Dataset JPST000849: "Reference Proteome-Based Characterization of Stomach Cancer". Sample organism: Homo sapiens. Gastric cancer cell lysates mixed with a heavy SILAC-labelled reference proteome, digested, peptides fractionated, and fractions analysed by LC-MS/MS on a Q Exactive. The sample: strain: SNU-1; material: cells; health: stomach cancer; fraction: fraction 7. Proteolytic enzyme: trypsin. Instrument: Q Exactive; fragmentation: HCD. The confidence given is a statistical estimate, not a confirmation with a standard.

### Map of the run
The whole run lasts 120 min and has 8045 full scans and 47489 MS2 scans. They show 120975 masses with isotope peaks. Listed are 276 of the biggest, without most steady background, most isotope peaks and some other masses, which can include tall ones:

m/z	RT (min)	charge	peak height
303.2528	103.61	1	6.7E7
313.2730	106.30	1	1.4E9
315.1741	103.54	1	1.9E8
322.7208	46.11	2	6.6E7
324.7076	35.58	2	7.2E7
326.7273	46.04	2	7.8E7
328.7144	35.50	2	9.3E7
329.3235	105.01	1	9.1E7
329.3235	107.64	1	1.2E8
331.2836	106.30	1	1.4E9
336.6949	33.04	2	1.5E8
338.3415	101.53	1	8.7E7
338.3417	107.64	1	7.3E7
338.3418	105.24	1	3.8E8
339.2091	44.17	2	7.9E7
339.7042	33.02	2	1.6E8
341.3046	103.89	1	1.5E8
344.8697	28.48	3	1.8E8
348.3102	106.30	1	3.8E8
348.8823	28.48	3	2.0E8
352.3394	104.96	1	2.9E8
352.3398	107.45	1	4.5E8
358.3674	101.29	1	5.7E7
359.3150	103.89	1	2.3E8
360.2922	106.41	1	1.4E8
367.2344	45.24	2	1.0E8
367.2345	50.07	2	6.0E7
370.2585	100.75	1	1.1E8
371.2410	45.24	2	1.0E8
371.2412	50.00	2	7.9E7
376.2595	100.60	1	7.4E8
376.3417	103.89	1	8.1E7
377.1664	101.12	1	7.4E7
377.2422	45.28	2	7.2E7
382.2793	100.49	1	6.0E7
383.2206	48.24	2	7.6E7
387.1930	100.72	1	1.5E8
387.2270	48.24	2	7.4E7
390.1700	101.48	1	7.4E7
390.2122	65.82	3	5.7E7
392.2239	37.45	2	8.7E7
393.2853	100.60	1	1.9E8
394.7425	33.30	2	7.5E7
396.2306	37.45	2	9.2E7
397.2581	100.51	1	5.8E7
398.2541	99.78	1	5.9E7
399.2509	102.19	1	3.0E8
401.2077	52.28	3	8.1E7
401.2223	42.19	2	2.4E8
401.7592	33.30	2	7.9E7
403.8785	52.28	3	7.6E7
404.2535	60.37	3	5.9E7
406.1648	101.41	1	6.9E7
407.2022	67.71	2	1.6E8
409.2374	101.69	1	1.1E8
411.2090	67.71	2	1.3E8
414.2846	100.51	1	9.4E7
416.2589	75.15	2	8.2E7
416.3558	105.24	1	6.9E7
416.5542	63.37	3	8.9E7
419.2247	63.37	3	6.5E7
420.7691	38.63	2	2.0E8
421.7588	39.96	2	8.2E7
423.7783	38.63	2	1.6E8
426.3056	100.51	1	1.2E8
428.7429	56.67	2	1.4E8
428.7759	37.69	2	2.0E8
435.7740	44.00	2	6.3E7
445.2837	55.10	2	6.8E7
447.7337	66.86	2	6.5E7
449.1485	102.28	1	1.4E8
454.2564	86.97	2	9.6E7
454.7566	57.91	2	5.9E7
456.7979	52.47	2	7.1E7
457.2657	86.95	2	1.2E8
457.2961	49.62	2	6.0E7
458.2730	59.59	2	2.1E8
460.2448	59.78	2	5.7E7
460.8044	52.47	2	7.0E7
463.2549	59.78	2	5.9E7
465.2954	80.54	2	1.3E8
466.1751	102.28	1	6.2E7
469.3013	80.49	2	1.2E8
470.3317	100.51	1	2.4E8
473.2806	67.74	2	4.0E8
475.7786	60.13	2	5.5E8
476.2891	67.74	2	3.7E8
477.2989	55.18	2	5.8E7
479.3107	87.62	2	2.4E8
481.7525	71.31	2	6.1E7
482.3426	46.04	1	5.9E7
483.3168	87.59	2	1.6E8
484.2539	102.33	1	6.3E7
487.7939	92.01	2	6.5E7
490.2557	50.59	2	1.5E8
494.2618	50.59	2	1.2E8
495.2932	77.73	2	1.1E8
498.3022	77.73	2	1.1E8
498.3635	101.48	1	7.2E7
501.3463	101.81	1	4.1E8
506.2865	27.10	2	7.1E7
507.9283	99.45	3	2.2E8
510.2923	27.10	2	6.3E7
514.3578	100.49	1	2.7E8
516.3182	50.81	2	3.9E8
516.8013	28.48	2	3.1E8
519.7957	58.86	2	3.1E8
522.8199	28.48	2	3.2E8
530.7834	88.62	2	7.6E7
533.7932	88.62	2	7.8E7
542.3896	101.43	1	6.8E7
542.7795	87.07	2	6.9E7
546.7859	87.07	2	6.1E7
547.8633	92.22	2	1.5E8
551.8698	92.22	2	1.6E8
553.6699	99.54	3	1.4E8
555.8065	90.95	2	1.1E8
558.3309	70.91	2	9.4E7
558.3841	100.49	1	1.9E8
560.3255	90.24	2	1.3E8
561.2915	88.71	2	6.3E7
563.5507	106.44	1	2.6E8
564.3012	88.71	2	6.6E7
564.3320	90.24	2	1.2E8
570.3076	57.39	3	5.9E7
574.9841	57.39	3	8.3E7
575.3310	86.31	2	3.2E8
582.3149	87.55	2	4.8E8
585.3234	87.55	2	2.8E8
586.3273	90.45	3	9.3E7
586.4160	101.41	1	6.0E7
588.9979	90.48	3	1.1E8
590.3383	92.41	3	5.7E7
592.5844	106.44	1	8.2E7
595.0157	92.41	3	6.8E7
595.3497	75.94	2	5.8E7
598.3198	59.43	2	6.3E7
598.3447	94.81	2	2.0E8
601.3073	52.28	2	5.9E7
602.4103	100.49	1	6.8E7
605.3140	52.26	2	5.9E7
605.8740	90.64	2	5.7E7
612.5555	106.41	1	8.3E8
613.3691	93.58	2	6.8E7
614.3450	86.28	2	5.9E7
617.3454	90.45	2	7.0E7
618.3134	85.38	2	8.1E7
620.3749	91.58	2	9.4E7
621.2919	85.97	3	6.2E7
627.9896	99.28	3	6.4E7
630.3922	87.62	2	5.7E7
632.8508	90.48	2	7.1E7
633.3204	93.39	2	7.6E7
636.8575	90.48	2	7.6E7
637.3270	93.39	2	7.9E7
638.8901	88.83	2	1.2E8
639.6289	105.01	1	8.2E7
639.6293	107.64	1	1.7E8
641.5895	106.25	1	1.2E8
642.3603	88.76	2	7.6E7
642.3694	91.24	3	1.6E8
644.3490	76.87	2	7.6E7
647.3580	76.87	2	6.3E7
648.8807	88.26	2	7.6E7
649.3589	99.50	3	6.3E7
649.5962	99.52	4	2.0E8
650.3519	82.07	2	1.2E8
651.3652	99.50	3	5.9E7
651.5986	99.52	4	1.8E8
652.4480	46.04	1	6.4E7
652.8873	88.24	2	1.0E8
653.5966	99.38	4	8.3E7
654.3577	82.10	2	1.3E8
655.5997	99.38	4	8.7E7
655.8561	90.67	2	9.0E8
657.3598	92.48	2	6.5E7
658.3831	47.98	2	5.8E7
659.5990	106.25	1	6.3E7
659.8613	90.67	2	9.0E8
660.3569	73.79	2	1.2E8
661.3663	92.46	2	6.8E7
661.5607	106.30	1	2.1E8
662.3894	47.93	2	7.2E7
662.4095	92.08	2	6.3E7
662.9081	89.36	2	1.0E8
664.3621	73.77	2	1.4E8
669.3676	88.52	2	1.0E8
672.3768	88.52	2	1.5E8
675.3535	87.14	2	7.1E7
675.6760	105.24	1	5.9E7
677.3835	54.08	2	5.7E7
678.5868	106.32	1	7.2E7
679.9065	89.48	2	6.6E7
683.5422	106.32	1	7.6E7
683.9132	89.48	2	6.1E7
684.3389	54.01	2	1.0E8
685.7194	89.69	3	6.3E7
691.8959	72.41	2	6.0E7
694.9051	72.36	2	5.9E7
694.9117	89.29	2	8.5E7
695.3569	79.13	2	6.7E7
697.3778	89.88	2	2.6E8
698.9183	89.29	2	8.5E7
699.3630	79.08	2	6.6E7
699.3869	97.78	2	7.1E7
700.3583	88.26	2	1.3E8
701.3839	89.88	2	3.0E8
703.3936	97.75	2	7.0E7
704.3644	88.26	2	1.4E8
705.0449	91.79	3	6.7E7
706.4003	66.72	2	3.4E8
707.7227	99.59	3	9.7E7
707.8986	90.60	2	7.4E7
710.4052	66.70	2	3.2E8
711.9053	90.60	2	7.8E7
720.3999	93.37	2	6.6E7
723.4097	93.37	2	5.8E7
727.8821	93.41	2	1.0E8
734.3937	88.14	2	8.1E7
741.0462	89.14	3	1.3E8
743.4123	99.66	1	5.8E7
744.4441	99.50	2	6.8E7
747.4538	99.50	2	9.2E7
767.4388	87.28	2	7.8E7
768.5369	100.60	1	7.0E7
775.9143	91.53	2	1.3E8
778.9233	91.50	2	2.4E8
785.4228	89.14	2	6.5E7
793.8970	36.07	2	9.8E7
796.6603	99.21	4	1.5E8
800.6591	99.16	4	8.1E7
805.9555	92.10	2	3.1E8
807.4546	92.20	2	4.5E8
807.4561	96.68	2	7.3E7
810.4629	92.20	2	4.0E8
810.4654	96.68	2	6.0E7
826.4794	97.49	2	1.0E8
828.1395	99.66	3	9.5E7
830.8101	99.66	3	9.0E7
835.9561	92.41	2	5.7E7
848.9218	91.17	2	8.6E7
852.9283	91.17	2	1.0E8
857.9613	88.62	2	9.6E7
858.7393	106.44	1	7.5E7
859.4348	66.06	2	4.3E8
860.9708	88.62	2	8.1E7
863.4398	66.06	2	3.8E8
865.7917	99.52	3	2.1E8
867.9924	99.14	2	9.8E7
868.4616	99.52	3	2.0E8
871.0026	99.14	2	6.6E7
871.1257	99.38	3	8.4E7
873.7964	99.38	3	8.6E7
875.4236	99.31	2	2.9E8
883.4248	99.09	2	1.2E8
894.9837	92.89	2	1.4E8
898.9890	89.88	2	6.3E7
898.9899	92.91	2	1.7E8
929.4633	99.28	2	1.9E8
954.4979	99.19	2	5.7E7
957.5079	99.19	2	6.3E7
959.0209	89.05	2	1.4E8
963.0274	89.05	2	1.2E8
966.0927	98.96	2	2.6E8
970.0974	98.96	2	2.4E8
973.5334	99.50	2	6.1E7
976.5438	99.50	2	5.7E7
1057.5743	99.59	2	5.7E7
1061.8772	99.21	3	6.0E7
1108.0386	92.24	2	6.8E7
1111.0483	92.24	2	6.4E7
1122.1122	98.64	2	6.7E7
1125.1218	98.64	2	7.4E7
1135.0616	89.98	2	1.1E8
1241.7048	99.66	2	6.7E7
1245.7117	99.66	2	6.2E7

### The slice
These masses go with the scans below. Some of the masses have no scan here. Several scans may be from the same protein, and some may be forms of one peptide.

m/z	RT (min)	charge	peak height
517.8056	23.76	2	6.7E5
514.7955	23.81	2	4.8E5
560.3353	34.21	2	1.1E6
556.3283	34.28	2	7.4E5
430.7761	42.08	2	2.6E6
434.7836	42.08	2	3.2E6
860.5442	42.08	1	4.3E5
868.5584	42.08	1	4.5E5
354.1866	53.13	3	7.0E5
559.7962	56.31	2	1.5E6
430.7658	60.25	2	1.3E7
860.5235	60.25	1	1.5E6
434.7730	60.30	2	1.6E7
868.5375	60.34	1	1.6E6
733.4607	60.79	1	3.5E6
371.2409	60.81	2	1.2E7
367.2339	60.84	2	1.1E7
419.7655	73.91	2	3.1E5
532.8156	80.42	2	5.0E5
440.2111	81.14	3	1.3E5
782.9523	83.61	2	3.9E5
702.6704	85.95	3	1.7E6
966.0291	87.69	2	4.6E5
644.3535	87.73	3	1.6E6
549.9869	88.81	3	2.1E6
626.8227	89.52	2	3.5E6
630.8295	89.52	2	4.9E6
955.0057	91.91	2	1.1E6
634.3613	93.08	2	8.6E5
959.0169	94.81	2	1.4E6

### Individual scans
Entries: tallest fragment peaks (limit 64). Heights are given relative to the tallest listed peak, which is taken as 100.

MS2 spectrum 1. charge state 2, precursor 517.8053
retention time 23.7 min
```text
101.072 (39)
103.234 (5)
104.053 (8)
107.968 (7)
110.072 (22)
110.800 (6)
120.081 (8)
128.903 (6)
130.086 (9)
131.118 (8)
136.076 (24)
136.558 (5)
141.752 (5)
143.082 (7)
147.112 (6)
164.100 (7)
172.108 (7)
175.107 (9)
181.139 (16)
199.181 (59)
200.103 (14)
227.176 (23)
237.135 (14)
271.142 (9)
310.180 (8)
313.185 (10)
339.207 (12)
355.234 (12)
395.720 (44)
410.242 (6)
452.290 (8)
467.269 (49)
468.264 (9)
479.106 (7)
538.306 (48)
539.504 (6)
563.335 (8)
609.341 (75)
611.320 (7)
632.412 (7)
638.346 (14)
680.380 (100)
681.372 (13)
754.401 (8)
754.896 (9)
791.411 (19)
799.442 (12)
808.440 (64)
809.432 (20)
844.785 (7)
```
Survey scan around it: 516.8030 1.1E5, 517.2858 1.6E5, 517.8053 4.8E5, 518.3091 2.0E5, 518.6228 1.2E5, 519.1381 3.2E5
Fragment annotation: y1 = 181.139, y3 = 339.207, y4 = 410.242, y5 = 467.269, y6 = 538.306, y7 = 609.341, y8 = 680.380, y9 = 808.440, b2 = 227.176, b3 = 355.234, y9-NH3 = 791.411, y9-H2O++ = 395.720, a2 = 199.181, internal-AA = 143.082, internal-QA-CO = 172.108, internal-QA = 200.103, internal-QAA = 271.142, internal-LQA = 313.185, imm. Q = 101.072
Suggested sequence: LLQAAAGASAR[Label:13C(6)]
Probability: 0.99
Other possibilities: none close

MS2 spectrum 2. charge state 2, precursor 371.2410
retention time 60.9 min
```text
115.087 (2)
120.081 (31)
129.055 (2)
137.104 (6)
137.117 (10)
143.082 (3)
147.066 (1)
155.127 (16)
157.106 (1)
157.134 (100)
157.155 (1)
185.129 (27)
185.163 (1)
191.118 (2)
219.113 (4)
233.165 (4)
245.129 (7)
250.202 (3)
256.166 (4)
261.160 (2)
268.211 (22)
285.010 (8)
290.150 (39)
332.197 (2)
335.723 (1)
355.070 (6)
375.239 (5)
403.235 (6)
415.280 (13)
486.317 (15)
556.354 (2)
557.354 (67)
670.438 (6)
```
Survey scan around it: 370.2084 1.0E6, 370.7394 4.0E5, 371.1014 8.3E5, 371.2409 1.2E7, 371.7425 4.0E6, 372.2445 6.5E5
Fragment annotation: y1 = 155.127, y2 = 268.211, y3 = 415.280, y4 = 486.317, y5 = 557.354, y6 = 670.438, y6++ = 335.723, b2 = 185.129, b3 = 256.166, y1-H2O = 137.117, y2-H2O = 250.202, a2 = 157.134, internal-AA-CO = 115.087, internal-AA = 143.082, internal-AF-CO = 191.118, internal-AF = 219.113, internal-FL-CO = 233.165, internal-FL = 261.160, internal-AAF = 290.150, internal-AFL = 332.197, internal-LAAF = 403.235, imm. F = 120.081
Suggested sequence: ALAAFLK[Label:13C(6)15N(2)]
Probability: 0.99
Other possibilities: none close

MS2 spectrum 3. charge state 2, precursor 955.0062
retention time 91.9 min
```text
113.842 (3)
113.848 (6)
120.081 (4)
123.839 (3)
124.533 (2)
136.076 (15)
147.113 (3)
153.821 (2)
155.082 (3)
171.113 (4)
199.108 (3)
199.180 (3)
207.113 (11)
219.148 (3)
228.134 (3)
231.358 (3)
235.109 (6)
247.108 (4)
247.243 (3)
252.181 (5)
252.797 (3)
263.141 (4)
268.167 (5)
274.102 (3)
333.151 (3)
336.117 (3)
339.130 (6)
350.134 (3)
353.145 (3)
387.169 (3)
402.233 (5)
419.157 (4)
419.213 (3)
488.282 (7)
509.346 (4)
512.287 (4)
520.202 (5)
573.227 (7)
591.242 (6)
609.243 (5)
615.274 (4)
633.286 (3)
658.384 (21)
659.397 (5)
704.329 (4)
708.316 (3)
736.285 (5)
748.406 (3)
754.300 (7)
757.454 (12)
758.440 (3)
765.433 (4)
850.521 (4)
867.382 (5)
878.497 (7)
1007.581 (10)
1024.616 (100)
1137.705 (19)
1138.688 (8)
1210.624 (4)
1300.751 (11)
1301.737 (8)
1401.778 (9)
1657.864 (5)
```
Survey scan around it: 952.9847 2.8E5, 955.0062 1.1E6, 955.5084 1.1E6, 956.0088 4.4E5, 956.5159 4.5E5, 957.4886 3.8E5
Fragment annotation: y1 = 147.113, y4 = 488.282, y6 = 658.384, y7 = 757.454, y10 = 1024.616, y11 = 1137.705, y12 = 1300.751, b2 = 235.109, b3 = 350.134, b6 = 609.243, y10-NH3 = 1007.581, y16-NH3 = 1657.864, b6-H2O = 591.242, b7-H2O = 754.300, b8-H2O = 867.382, a2 = 207.113, internal-PG = 155.082, internal-GI = 171.113, internal-LN = 228.134, internal-LPG = 268.167, internal-DGT = 274.102, internal-YDG = 336.117, imm. Y = 136.076
Suggested sequence: AYDGTTYLPGIVGLNNIK
Probability: 0.99
Other possibilities: none close

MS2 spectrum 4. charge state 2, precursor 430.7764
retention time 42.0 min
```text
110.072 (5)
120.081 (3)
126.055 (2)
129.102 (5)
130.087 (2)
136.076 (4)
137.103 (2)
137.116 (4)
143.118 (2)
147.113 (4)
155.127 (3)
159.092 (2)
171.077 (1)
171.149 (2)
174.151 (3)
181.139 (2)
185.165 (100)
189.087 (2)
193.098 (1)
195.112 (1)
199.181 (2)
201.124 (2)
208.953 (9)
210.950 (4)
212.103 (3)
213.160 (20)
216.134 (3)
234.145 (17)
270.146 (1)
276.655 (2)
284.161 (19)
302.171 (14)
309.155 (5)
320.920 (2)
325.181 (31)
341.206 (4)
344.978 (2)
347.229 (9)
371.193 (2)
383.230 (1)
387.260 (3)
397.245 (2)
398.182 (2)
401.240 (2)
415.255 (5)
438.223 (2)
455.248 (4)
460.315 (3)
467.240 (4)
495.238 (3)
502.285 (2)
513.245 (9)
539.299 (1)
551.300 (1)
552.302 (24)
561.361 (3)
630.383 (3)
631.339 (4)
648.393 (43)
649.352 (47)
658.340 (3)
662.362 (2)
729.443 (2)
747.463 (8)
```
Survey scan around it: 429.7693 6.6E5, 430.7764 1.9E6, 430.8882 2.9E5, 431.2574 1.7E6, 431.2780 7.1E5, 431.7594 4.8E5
Fragment annotation: y1 = 147.113, y2 = 234.145, y3 = 347.229, y4 = 460.315, y5 = 561.361, y6 = 648.393, y7 = 747.463, b2 = 213.160, b4 = 401.240, y1-H2O = 129.102, y1-NH3 = 130.087, y2-H2O = 216.134, y6-H2O = 630.383, b4-H2O = 383.230, a2 = 185.165, internal-ST-H2O = 171.077, internal-ST = 189.087, internal-IS = 201.124, internal-STL-H2O = 284.161, internal-STL = 302.171, internal-STLI = 415.255
Suggested sequence: LVSTLISK
Probability: 0.99
Other possibilities: none close

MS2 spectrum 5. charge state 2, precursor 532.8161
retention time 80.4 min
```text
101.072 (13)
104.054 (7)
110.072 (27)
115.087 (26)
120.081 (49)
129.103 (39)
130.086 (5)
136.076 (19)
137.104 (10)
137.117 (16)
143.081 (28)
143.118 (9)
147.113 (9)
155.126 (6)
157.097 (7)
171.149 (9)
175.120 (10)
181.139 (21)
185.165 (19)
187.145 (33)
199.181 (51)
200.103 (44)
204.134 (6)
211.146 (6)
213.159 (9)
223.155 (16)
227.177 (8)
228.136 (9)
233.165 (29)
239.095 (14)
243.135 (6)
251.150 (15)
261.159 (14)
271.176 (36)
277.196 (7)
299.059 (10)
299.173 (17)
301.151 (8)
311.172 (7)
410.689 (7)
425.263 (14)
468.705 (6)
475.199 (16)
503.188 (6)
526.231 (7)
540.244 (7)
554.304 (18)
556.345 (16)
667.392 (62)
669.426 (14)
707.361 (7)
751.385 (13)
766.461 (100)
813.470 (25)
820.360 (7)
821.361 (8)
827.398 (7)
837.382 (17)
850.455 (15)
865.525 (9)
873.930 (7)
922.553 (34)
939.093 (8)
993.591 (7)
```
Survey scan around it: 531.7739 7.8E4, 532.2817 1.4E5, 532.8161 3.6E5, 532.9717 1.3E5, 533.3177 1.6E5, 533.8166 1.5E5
Fragment annotation: y1 = 181.139, y3 = 425.263, y4 = 554.304, y5 = 667.392, y6 = 766.461, y7 = 865.525, y8 = 922.553, y9 = 993.591, b2 = 143.081, b3 = 200.103, b4 = 299.173, y2-NH3 = 277.196, a2 = 115.087, a4 = 271.176, internal-AGV = 228.136, imm. M = 104.054
Suggested sequence: AAGVVLEMIR[Label:13C(6)]
Probability: 0.99
Other possibilities: none close

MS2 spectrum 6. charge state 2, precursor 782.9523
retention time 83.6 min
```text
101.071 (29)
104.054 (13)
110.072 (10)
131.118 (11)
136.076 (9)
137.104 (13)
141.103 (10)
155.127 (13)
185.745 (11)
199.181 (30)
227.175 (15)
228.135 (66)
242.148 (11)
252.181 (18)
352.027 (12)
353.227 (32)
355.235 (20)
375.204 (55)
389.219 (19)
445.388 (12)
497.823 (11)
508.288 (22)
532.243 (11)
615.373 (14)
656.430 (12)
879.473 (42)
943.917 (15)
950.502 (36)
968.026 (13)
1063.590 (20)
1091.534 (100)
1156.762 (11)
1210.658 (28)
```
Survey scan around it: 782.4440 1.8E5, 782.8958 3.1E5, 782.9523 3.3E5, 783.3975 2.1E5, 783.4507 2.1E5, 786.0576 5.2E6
Fragment annotation: y1 = 155.127, y3 = 353.227, y8 = 879.473, y9 = 950.502, y10 = 1063.590, y11 = 1210.658, b2 = 227.175, b3 = 355.235, a2 = 199.181, internal-LAG = 242.148, internal-LQF = 389.219, imm. Q = 101.071
Suggested sequence: LLQFLAGQQVNPTK[Label:13C(6)15N(2)]
Probability: 0.99
Other possibilities: none close

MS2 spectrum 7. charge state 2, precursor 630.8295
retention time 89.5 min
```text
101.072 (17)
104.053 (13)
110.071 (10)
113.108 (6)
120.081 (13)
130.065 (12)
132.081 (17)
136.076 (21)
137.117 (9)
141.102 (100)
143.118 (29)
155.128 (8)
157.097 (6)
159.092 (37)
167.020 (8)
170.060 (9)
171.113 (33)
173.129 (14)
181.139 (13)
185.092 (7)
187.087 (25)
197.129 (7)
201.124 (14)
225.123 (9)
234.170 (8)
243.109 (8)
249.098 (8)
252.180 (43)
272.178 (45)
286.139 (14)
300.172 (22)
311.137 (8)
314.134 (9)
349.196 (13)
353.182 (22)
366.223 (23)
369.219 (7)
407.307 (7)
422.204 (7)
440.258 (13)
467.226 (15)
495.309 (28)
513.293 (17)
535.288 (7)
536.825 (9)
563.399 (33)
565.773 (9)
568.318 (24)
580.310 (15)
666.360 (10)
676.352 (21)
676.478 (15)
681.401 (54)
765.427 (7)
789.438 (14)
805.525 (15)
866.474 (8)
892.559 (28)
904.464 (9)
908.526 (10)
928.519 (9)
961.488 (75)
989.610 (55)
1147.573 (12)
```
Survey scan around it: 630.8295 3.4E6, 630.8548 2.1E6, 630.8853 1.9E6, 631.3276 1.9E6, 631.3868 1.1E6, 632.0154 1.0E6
Fragment annotation: y1 = 155.128, y2 = 252.180, y3 = 366.223, y4 = 513.293, y5 = 676.352, y6 = 789.438, y7 = 904.464, y8 = 961.488, y9 = 1147.573, b2 = 300.172, y1-H2O = 137.117, y2-H2O = 234.170, y3-NH3 = 349.196, y9-NH3++ = 565.773, a2 = 272.178, internal-GDI = 286.139, imm. F = 120.081, imm. Y = 136.076, imm. W = 159.092
Suggested sequence: LWGDIYFNPK[Label:13C(6)15N(2)]
Probability: 0.99
Other possibilities: none close

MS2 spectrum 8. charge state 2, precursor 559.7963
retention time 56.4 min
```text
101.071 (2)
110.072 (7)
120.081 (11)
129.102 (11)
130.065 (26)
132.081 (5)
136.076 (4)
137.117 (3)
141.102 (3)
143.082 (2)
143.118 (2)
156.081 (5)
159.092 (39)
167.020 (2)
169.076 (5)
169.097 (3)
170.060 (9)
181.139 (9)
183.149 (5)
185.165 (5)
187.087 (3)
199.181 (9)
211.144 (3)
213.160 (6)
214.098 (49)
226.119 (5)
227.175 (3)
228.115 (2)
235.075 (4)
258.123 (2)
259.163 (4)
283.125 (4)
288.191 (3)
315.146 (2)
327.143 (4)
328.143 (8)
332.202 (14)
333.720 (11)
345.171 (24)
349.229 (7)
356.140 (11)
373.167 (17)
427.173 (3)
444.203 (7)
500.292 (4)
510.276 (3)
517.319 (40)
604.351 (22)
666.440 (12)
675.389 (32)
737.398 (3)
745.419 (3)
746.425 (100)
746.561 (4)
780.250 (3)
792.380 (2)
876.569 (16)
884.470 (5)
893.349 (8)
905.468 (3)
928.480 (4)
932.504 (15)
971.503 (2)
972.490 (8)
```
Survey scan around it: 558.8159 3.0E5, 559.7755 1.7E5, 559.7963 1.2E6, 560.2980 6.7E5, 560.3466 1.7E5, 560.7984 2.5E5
Fragment annotation: y1 = 181.139, y3 = 349.229, y5 = 517.319, y5++ = 259.163, y6 = 604.351, y7 = 675.389, y8 = 746.425, y9 = 932.504, b2 = 373.167, b3 = 444.203, y3-NH3 = 332.202, y5-NH3 = 500.292, a2 = 345.171, internal-PA-CO = 141.102, internal-AA = 143.082, internal-PA = 169.097, internal-WA = 258.123, imm. W = 159.092
Suggested sequence: WWAASPAPAR[Label:13C(6)]
Probability: 0.99
Other possibilities: none close

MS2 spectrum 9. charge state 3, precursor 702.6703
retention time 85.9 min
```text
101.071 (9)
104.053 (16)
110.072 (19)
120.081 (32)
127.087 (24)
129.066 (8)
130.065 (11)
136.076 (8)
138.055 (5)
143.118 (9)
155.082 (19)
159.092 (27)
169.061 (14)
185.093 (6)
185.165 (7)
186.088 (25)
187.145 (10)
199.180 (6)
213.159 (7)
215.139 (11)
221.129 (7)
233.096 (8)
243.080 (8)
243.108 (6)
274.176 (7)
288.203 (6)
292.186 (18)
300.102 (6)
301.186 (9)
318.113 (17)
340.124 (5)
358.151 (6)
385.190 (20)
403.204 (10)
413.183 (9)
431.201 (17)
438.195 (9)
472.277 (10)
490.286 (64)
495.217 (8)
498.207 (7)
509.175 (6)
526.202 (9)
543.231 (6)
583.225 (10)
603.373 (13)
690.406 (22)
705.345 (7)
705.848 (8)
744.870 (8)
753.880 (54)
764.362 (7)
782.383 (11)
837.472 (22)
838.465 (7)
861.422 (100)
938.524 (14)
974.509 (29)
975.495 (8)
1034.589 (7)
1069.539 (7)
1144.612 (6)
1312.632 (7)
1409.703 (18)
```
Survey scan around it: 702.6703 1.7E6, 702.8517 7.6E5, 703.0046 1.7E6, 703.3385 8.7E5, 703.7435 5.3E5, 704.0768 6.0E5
Fragment annotation: y2 = 292.186, y4 = 490.286, y5 = 603.373, y6 = 690.406, y7 = 837.472, y8 = 938.524, y9 = 1069.539, y12 = 1312.632, y13 = 1409.703, y13++ = 705.345, y14++ = 753.880, y15++ = 782.383, b2 = 186.088, b3 = 243.108, b5 = 543.231, y2-H2O = 274.176, y4-H2O = 472.277, y14-H2O++ = 744.870, b2-NH3 = 169.061, b4-NH3 = 340.124, b5-NH3 = 526.202, b6-NH3 = 583.225, internal-GP-CO = 127.087, internal-GP = 155.082, internal-MT = 233.096, internal-GEM-H2O = 300.102, internal-GEM = 318.113, internal-GNW = 358.151, internal-PPGGE = 438.195, imm. Q = 101.071, imm. M = 104.053, imm. H = 110.072, imm. F = 120.081, imm. W = 159.092, y13++ isotope = 705.848
Suggested sequence: GQGNWGPPGGEMTFSIPTHK[Label:13C(6)15N(2)]
Probability: 0.99
Other possibilities: none close

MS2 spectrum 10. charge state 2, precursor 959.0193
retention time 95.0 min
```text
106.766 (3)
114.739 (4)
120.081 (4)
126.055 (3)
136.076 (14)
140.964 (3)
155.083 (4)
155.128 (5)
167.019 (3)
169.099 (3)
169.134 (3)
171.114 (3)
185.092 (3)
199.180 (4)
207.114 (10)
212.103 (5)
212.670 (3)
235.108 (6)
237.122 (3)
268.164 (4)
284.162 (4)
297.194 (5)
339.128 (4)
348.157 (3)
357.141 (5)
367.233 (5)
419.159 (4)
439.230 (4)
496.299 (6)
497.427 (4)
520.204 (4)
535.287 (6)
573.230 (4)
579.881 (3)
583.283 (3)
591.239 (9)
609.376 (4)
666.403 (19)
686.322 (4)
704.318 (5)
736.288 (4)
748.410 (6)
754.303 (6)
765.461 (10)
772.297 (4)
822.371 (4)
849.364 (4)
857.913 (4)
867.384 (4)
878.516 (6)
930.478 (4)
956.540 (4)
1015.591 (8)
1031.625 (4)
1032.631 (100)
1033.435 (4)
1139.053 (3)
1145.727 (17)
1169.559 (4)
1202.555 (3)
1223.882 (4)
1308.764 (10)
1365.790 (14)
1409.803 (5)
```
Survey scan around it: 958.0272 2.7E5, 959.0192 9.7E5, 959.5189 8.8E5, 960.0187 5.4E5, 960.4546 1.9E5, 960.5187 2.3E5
Compared with scan 3, this peptide measures about 8.03 Da heavier. Shared peaks include that scan's b2. Shifted by that mass: scan 3's y4 to 496.299, y6 to 666.403, y10 to 1032.631, y11 to 1145.727, y12 to 1308.764.
Fragment annotation: y1 = 155.128, y4 = 496.299, y5 = 609.376, y6 = 666.403, y7 = 765.461, y10 = 1032.631, y11 = 1145.727, y12 = 1308.764, y13 = 1409.803, b2 = 235.108, y10-NH3 = 1015.591, b6-H2O = 591.239, b7-H2O = 754.303, b8-H2O = 867.384, a2 = 207.114, internal-PG = 155.083, internal-GI = 171.114, internal-LPG = 268.164, internal-PGIV = 367.233, imm. Y = 136.076
Suggested sequence: AYDGTTYLPGIVGLNNIK[Label:13C(6)15N(2)]
Probability: 0.99
Other possibilities: none close

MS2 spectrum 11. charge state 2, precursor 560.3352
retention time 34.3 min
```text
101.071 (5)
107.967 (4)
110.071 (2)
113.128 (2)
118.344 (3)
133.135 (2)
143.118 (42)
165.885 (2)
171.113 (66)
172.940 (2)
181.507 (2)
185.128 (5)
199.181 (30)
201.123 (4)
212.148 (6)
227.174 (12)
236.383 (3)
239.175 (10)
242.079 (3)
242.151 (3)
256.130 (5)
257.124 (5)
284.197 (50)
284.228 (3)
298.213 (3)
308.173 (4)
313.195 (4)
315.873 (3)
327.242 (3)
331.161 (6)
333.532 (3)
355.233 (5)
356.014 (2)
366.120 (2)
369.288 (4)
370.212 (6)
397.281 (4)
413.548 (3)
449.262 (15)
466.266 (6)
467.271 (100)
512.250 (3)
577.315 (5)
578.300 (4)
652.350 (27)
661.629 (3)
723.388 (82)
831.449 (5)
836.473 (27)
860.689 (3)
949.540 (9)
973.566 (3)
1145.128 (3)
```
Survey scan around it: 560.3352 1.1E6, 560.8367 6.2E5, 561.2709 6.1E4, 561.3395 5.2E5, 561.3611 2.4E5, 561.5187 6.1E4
Fragment annotation: y2 = 212.148, y3 = 313.195, y5 = 467.271, y7 = 652.350, y8 = 723.388, y9 = 836.473, b2 = 171.113, b3 = 284.197, b4 = 397.281, y5-H2O = 449.262, y6-H2O = 577.315, y6-NH3 = 578.300, a2 = 143.118, a4 = 369.288, internal-IA = 185.128, internal-LI-CO = 199.181, internal-LI = 227.174, internal-IAG = 242.151, internal-PGT = 256.130, internal-AGQ = 257.124, internal-LIA = 298.213, internal-LIAG = 355.233, imm. Q = 101.071
Suggested sequence: AVLIAGQPGTGK[Label:13C(6)15N(2)]
Probability: 0.99
Other possibilities: none close

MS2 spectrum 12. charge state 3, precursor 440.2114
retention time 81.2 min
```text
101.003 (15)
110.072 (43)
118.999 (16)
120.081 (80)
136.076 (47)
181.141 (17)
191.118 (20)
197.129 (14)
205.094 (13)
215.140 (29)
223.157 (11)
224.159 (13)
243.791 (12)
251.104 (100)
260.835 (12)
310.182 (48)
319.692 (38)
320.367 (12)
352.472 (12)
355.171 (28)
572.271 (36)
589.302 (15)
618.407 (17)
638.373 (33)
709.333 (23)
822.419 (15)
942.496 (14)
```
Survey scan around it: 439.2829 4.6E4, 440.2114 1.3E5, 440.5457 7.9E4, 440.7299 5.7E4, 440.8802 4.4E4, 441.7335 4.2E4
Fragment annotation: y1 = 181.141, y2 = 310.182, y4 = 572.271, y5 = 709.333, y5++ = 355.171, y6 = 822.419, a2 = 251.104, imm. H = 110.072, imm. F = 120.081, imm. Y = 136.076
Suggested sequence: DYAFIHFDER[Label:13C(6)]
Probability: 0.99
Other possibilities: none close

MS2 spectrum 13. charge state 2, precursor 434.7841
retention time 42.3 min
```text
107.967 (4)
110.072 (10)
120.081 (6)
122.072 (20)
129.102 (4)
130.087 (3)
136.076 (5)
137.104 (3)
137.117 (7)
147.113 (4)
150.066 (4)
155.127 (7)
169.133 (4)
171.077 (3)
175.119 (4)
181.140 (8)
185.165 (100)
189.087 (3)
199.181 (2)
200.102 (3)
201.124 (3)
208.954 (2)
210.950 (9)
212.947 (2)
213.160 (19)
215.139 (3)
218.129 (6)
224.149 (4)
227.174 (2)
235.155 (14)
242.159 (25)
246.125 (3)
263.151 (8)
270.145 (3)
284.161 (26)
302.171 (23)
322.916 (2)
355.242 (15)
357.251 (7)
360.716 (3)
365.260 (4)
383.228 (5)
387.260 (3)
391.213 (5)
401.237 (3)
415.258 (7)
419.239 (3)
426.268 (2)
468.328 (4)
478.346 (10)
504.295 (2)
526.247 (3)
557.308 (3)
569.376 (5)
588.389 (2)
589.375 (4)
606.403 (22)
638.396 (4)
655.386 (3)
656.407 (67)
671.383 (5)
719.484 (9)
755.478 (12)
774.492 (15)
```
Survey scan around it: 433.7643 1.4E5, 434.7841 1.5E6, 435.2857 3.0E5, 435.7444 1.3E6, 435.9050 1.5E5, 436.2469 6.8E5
Relative to scan 4, this peptide measures about 8.02 Da heavier. The peaks in common include scan 4's b2 and b4. Moved by the same mass: that scan's y1 to 155.127, y2 to 242.159, y3 to 355.242, y4 to 468.328, y5 to 569.376.
Fragment annotation: y1 = 155.127, y2 = 242.159, y3 = 355.242, y4 = 468.328, y5 = 569.376, y6 = 656.407, y7 = 755.478, b2 = 213.160, b4 = 401.237, y1-H2O = 137.117, y2-H2O = 224.149, y6-H2O = 638.396, b4-H2O = 383.228, a2 = 185.165, parent-NH3++ = 426.268, internal-ST-H2O = 171.077, internal-ST = 189.087, internal-LI-CO = 199.181, internal-IS = 201.124, internal-TL = 215.139, internal-LI = 227.174, internal-STL-H2O = 284.161, internal-STL = 302.171, internal-STLI = 415.258
Suggested sequence: LVSTLISK[Label:13C(6)15N(2)]
Probability: 0.99
Other possibilities: none close

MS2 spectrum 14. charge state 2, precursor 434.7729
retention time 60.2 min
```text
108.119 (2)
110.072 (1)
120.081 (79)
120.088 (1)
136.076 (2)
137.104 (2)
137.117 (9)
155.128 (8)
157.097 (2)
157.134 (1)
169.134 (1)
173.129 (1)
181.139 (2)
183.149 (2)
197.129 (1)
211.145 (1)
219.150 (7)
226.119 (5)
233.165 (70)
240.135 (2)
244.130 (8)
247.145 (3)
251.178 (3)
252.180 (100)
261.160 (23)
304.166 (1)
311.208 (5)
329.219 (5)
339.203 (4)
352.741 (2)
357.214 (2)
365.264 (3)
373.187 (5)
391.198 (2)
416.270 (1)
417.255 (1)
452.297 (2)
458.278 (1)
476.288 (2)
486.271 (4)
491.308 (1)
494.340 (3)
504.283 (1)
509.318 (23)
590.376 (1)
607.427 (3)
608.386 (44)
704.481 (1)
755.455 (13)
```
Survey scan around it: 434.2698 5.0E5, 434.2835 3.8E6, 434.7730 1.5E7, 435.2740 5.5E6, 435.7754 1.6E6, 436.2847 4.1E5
Fragment annotation: y1 = 155.128, y2 = 252.180, y3 = 365.264, y4 = 452.297, y5 = 509.318, y6 = 608.386, y7 = 755.455, b2 = 261.160, b5 = 504.283, y1-H2O = 137.117, y5-H2O = 491.308, y6-H2O = 590.376, b5-H2O = 486.271, a2 = 233.165, a5 = 476.288, internal-VG = 157.097, internal-IP-CO = 183.149, internal-IP = 211.145, internal-FV-CO = 219.150, internal-VGS-H2O = 226.119, internal-VGS = 244.130, internal-FV = 247.145, internal-FVG = 304.166, internal-VGSI = 357.214, internal-FVGS = 391.198, imm. F = 120.081
Suggested sequence: LFVGSIPK[Label:13C(6)15N(2)]
Probability: 0.99
Other possibilities: none close

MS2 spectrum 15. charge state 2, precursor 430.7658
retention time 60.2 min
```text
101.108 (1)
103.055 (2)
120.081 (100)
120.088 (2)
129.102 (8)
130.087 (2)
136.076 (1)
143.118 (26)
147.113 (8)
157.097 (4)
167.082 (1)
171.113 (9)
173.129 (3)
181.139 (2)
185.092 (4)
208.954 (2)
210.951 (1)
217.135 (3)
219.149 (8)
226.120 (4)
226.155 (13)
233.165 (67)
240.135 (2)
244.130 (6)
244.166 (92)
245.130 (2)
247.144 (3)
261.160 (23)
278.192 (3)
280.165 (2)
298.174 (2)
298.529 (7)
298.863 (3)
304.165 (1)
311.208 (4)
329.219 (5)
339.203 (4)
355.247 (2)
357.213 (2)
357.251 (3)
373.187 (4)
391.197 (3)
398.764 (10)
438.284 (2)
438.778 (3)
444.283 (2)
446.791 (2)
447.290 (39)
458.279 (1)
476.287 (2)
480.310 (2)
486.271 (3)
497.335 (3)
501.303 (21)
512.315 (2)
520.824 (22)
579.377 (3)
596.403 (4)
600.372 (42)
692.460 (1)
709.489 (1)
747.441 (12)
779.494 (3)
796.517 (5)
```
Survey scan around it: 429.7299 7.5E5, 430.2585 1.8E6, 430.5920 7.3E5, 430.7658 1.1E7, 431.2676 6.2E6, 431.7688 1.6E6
Compared with scan 14, this peptide measures about 8.01 Da lighter. Shared peaks include that scan's b2. Moved by the same mass: that scan's y1 to 147.113, y2 to 244.166, y3 to 357.251, y4 to 444.283, y5 to 501.303.
Fragment annotation: y1 = 147.113, y2 = 244.166, y3 = 357.251, y4 = 444.283, y5 = 501.303, y6 = 600.372, y7 = 747.441, b2 = 261.160, y1-H2O = 129.102, y1-NH3 = 130.087, y2-H2O = 226.155, b5-H2O = 486.271, a2 = 233.165, internal-VG = 157.097, internal-FV-CO = 219.149, internal-VGS-H2O = 226.120, internal-VGS = 244.130, internal-FV = 247.144, internal-SIP-H2O = 280.165, internal-SIP = 298.174, internal-FVG = 304.165, internal-VGSI = 357.213, internal-FVGS = 391.197, imm. K = 101.108, imm. F = 120.081
Suggested sequence: LFVGSIPK
Probability: 0.99
Other possibilities: none close

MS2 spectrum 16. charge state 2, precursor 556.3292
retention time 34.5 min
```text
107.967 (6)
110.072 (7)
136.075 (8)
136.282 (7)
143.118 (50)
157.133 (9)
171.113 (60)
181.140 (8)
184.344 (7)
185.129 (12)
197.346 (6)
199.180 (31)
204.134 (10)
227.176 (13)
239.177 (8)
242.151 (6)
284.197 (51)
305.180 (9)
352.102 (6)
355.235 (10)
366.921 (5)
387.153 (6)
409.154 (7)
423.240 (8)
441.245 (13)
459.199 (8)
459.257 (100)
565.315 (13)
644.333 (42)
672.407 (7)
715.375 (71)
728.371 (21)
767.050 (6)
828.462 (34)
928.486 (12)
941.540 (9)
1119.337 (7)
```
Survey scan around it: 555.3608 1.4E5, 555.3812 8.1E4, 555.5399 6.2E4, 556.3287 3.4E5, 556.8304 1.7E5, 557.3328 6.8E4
Against scan 11, this peptide measures about 8.01 Da lighter. Recurring here: scan 11's b2 and b3. Moved by the same mass: that scan's y2 to 204.134, y3 to 305.180, y5 to 459.257, y7 to 644.333, y8 to 715.375.
Fragment annotation: y2 = 204.134, y3 = 305.180, y5 = 459.257, y7 = 644.333, y8 = 715.375, y9 = 828.462, y10 = 941.540, b2 = 171.113, b3 = 284.197, y5-H2O = 441.245, a2 = 143.118, internal-IA-CO = 157.133, internal-IA = 185.129, internal-LI-CO = 199.180, internal-LI = 227.176, internal-IAG = 242.151, internal-LIAG = 355.235
Suggested sequence: AVLIAGQPGTGK
Probability: 0.99
Other possibilities: none close

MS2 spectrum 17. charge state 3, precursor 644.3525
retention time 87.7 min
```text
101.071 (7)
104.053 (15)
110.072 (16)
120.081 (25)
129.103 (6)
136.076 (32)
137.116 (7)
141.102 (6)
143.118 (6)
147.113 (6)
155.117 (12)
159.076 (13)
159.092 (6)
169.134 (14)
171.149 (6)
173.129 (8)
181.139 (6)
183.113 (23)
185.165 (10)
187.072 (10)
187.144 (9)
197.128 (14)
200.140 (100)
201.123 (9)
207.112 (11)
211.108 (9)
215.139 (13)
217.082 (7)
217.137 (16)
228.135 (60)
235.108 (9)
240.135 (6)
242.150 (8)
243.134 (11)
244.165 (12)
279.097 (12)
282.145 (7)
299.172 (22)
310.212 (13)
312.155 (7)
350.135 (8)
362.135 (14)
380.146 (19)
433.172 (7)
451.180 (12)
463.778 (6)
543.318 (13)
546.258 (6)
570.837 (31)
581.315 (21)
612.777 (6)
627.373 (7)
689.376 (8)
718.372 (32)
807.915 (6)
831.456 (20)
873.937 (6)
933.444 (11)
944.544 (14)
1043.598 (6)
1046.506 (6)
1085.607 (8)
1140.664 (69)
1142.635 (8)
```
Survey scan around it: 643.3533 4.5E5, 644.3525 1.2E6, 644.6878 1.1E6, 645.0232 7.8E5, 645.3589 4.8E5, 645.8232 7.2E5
Fragment annotation: y6 = 581.315, y7 = 718.372, y8 = 831.456, y9 = 944.544, y10 = 1043.598, y11 = 1140.664, y11++ = 570.837, y12++ = 627.373, b2 = 228.135, b3 = 299.172, y1-H2O = 137.116, b2-NH3 = 211.108, b3-NH3 = 282.145, a2 = 200.140, internal-PV-CO = 169.134, internal-TL-CO = 187.144, internal-PV = 197.128, internal-AY-CO = 207.112, internal-TL = 215.139, internal-DT = 217.082, internal-AY = 235.108, internal-YD = 279.097, internal-LPV = 310.212, internal-AYD = 350.135, internal-YDT-H2O = 362.135, internal-YDT = 380.146, imm. H = 110.072, imm. Y = 136.076
Suggested sequence: NLAYDTLPVLIHGNGPTK[Label:13C(6)15N(2)]
Probability: 0.99
Other possibilities: none close

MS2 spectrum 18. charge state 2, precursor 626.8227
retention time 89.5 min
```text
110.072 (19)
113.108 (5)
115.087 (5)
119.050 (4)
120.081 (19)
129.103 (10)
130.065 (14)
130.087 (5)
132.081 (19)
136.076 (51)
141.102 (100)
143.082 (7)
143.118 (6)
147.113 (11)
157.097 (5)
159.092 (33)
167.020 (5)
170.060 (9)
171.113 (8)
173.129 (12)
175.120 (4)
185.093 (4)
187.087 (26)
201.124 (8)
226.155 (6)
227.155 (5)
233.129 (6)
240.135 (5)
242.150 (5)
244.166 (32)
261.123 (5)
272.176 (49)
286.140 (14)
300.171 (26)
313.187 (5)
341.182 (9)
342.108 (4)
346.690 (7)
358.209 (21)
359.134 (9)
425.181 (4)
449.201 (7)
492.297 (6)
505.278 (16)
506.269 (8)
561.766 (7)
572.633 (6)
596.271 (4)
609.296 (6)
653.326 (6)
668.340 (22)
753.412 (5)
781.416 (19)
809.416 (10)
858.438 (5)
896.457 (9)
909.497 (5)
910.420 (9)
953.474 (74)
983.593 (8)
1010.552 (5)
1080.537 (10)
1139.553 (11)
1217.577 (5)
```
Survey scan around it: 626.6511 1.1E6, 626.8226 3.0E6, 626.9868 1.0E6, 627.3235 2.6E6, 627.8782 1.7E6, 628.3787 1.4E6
Relative to scan 7, the neutral mass is about 8.01 Da lighter. Shared peaks include that scan's b2. Moved by the same mass: that scan's y1 to 147.113, y2 to 244.166, y3 to 358.209, y4 to 505.278, y5 to 668.340.
Fragment annotation: y1 = 147.113, y2 = 244.166, y3 = 358.209, y4 = 505.278, y5 = 668.340, y7 = 896.457, y8 = 953.474, y9 = 1139.553, b2 = 300.171, y1-H2O = 129.103, y1-NH3 = 130.087, y2-H2O = 226.155, y3-NH3 = 341.182, y9-NH3++ = 561.766, a2 = 272.176, internal-GDI = 286.140, internal-WGD = 359.134, internal-YFN = 425.181, internal-GDIY = 449.201, imm. F = 120.081, imm. Y = 136.076, imm. W = 159.092
Suggested sequence: LWGDIYFNPK
Probability: 0.99
Other possibilities: none close

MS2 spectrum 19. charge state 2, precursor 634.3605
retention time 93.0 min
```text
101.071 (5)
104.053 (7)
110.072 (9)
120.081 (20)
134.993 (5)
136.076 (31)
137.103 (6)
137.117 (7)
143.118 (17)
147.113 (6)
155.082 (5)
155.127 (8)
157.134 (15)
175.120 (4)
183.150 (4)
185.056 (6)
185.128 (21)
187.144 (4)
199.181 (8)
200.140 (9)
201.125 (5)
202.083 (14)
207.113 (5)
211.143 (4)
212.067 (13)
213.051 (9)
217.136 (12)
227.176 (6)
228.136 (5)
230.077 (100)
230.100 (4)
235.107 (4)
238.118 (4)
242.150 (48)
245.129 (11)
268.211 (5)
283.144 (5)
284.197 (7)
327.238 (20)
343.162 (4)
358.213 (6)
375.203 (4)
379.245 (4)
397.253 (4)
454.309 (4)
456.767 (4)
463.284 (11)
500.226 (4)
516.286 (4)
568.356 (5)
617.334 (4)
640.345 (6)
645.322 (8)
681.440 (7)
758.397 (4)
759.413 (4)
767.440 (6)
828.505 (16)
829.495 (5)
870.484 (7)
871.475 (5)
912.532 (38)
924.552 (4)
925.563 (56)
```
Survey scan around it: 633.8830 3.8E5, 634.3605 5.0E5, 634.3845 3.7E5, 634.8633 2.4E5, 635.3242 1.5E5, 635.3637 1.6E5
Fragment annotation: y1 = 155.127, y2 = 268.211, y4 = 454.309, y5 = 568.356, y6 = 681.440, y7 = 828.505, y8 = 925.563, y8++ = 463.284, b2 = 230.077, b3 = 343.162, y1-H2O = 137.117, b2-H2O = 212.067, b2-NH3 = 213.051, a2 = 202.083, internal-LPF = 358.213, internal-FLN = 375.203, imm. F = 120.081
Suggested sequence: DNLPFLNSVLK[Label:13C(6)15N(2)]
Probability: 0.99
Other possibilities: none close

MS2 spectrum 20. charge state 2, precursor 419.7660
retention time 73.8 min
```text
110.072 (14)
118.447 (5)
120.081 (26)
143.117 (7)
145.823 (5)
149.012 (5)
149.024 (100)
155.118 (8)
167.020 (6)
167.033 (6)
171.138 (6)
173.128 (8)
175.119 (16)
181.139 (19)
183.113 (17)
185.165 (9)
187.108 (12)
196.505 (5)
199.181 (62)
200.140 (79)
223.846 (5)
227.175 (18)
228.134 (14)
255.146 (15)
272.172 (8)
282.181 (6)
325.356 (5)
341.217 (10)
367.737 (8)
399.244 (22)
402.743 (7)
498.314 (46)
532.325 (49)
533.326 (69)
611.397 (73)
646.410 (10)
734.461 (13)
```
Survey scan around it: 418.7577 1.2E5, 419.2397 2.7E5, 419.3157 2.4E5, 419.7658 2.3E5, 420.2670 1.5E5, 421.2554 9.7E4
Fragment annotation: y1 = 181.139, y3 = 399.244, y4 = 498.314, y5 = 611.397, b2 = 228.134, b3 = 341.217, a2 = 200.140, imm. F = 120.081
Suggested sequence: NLLVAFR[Label:13C(6)]
Probability: 0.95
Other possibilities: none close

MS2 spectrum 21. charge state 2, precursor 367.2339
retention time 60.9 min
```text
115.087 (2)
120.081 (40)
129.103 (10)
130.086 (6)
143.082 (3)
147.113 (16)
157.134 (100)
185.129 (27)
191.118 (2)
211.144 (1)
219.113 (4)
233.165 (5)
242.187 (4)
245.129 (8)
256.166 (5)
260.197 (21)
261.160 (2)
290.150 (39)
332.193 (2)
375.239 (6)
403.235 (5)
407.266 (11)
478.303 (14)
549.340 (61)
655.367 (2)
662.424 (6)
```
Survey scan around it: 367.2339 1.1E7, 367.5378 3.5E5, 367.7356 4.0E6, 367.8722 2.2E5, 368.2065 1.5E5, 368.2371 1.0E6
Compared with scan 2, this peptide measures about 8.01 Da lighter. The peaks in common include that scan's b2 and b3. Shifted by that mass: that scan's y1 to 147.113, y2 to 260.197, y3 to 407.266, y4 to 478.303, y5 to 549.340.
Fragment annotation: y1 = 147.113, y2 = 260.197, y3 = 407.266, y4 = 478.303, y5 = 549.340, y6 = 662.424, b2 = 185.129, b3 = 256.166, y1-H2O = 129.103, y1-NH3 = 130.086, y2-H2O = 242.187, a2 = 157.134, internal-AA-CO = 115.087, internal-AA = 143.082, internal-AF-CO = 191.118, internal-AF = 219.113, internal-FL-CO = 233.165, internal-FL = 261.160, internal-AAF = 290.150, internal-LAAF = 403.235, imm. F = 120.081
Suggested sequence: ALAAFLK
Probability: 0.99
Other possibilities: none close

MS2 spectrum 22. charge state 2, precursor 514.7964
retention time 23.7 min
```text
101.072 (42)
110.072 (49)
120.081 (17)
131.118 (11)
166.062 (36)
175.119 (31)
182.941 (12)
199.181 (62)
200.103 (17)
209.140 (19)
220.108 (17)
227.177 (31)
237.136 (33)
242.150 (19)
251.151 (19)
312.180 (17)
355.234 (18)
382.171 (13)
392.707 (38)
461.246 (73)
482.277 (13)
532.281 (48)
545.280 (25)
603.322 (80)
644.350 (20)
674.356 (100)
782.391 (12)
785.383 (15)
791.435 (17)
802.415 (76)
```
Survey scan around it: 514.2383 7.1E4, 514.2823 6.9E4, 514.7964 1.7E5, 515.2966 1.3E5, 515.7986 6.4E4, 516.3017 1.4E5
Compared with scan 1, this peptide measures about 6.02 Da lighter. Recurring here: scan 1's b2 and b3. Moved by the same mass: scan 1's y1 to 175.119, y5 to 461.246, y6 to 532.281, y7 to 603.322, y8 to 674.356.
Fragment annotation: y1 = 175.119, y5 = 461.246, y6 = 532.281, y7 = 603.322, y8 = 674.356, y9 = 802.415, b2 = 227.177, b3 = 355.234, y9-NH3 = 785.383, y9-H2O++ = 392.707, a2 = 199.181, internal-QA = 200.103, internal-LQ = 242.150, imm. Q = 101.072
Suggested sequence: LLQAAAGASAR
Probability: 0.99
Other possibilities: none close

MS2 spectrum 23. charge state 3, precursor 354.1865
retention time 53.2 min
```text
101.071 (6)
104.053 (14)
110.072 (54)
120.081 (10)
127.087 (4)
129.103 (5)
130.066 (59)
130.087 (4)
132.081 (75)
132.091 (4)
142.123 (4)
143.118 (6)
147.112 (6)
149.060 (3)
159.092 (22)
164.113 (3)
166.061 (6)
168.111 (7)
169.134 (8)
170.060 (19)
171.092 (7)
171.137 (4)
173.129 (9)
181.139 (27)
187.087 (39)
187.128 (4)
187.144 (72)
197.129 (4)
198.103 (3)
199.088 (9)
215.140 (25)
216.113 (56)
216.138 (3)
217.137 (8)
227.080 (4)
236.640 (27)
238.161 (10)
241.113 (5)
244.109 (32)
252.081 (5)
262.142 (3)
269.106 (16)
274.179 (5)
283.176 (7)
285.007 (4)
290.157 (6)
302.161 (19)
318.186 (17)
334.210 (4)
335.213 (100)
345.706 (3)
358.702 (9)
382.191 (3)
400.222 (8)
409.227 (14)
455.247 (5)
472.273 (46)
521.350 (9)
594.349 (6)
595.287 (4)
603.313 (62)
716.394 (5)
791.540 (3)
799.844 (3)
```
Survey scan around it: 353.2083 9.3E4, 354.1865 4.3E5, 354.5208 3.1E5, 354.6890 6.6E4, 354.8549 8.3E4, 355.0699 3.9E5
Fragment annotation: y1 = 181.139, y2 = 238.161, y3 = 335.213, y3++ = 168.111, y4 = 472.273, y4++ = 236.640, y5 = 603.313, y5++ = 302.161, y6 = 716.394, y6++ = 358.702, y7++ = 409.227, b2 = 244.109, y1-NH3 = 164.113, y3-NH3 = 318.186, y4-NH3 = 455.247, y7-H2O++ = 400.222, a2 = 216.113, internal-TL-CO = 187.144, internal-TL-H2O = 197.129, internal-TL = 215.140, internal-MH-CO = 241.113, internal-MH = 269.106, internal-LMH = 382.191, imm. M = 104.053, imm. H = 110.072, imm. W = 159.092
Suggested sequence: GWTLMHPGR[Label:13C(6)]
Probability: 0.99
Other possibilities: none close

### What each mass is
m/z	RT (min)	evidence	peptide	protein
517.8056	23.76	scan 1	LLQAAAGASAR[Label:13C(6)]	MMS19
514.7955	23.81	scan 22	LLQAAAGASAR	MMS19
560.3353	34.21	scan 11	AVLIAGQPGTGK[Label:13C(6)15N(2)]	RUVBL2
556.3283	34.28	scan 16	AVLIAGQPGTGK	RUVBL2
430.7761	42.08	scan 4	LVSTLISK	IPO9
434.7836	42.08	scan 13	LVSTLISK[Label:13C(6)15N(2)]	IPO9
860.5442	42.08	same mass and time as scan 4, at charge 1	LVSTLISK	IPO9
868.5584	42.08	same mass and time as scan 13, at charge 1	LVSTLISK[Label:13C(6)15N(2)]	IPO9
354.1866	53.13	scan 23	GWTLMHPGR[Label:13C(6)]	PLOD1
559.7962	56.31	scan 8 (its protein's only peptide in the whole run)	WWAASPAPAR[Label:13C(6)]	LEMD2 (rests on one peptide)
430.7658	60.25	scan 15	LFVGSIPK	SYNCRIP (or a close relative)
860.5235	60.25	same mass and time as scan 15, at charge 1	LFVGSIPK	SYNCRIP (or a close relative)
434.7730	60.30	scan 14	LFVGSIPK[Label:13C(6)15N(2)]	SYNCRIP (or a close relative)
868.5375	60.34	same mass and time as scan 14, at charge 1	LFVGSIPK[Label:13C(6)15N(2)]	SYNCRIP (or a close relative)
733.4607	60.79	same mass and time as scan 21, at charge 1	ALAAFLK	RPS19
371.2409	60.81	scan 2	ALAAFLK[Label:13C(6)15N(2)]	RPS19
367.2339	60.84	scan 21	ALAAFLK	RPS19
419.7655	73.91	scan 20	NLLVAFR[Label:13C(6)]	MMS19
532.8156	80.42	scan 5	AAGVVLEMIR[Label:13C(6)]	RUVBL2
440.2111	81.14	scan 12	DYAFIHFDER[Label:13C(6)]	SYNCRIP
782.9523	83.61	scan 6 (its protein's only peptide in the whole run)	LLQFLAGQQVNPTK[Label:13C(6)15N(2)]	HUS1 (rests on one peptide)
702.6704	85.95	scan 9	GQGNWGPPGGEMTFSIPTHK[Label:13C(6)15N(2)]	KHSRP
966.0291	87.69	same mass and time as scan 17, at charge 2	NLAYDTLPVLIHGNGPTK[Label:13C(6)15N(2)]	PLOD1
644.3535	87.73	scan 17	NLAYDTLPVLIHGNGPTK[Label:13C(6)15N(2)]	PLOD1
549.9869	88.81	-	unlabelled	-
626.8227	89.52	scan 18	LWGDIYFNPK	EFTUD2
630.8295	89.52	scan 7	LWGDIYFNPK[Label:13C(6)15N(2)]	EFTUD2
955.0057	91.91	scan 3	AYDGTTYLPGIVGLNNIK	USP39
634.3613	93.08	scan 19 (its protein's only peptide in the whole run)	DNLPFLNSVLK[Label:13C(6)15N(2)]	INPP4B (rests on one peptide)
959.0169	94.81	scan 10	AYDGTTYLPGIVGLNNIK[Label:13C(6)15N(2)]	USP39

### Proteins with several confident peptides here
- Scans 1, 20 and 22: 2 peptides of MMS19 nucleotide excision repair protein homolog (MMS19, Q96T76). These scans cover residues 189-195 and 374-384 of its 1030 residues.
- Scans 5, 11 and 16: 2 peptides of RuvB-like 2 (RUVBL2, Q9Y230). These scans cover residues 55-64 and 72-83 of its 463 residues.
- Scans 12, 14 and 15: 2 peptides of Heterogeneous nuclear ribonucleoprotein Q (SYNCRIP, O60506). These scans cover residues 245-252 and 372-381 of its 623 residues. 1 of the peptides could also come from a close relative.
- Scans 17 and 23: 2 peptides of Procollagen-lysine,2-oxoglutarate 5-dioxygenase 1 (PLOD1, Q02809). These scans cover residues 230-247 and 695-703 of its 727 residues.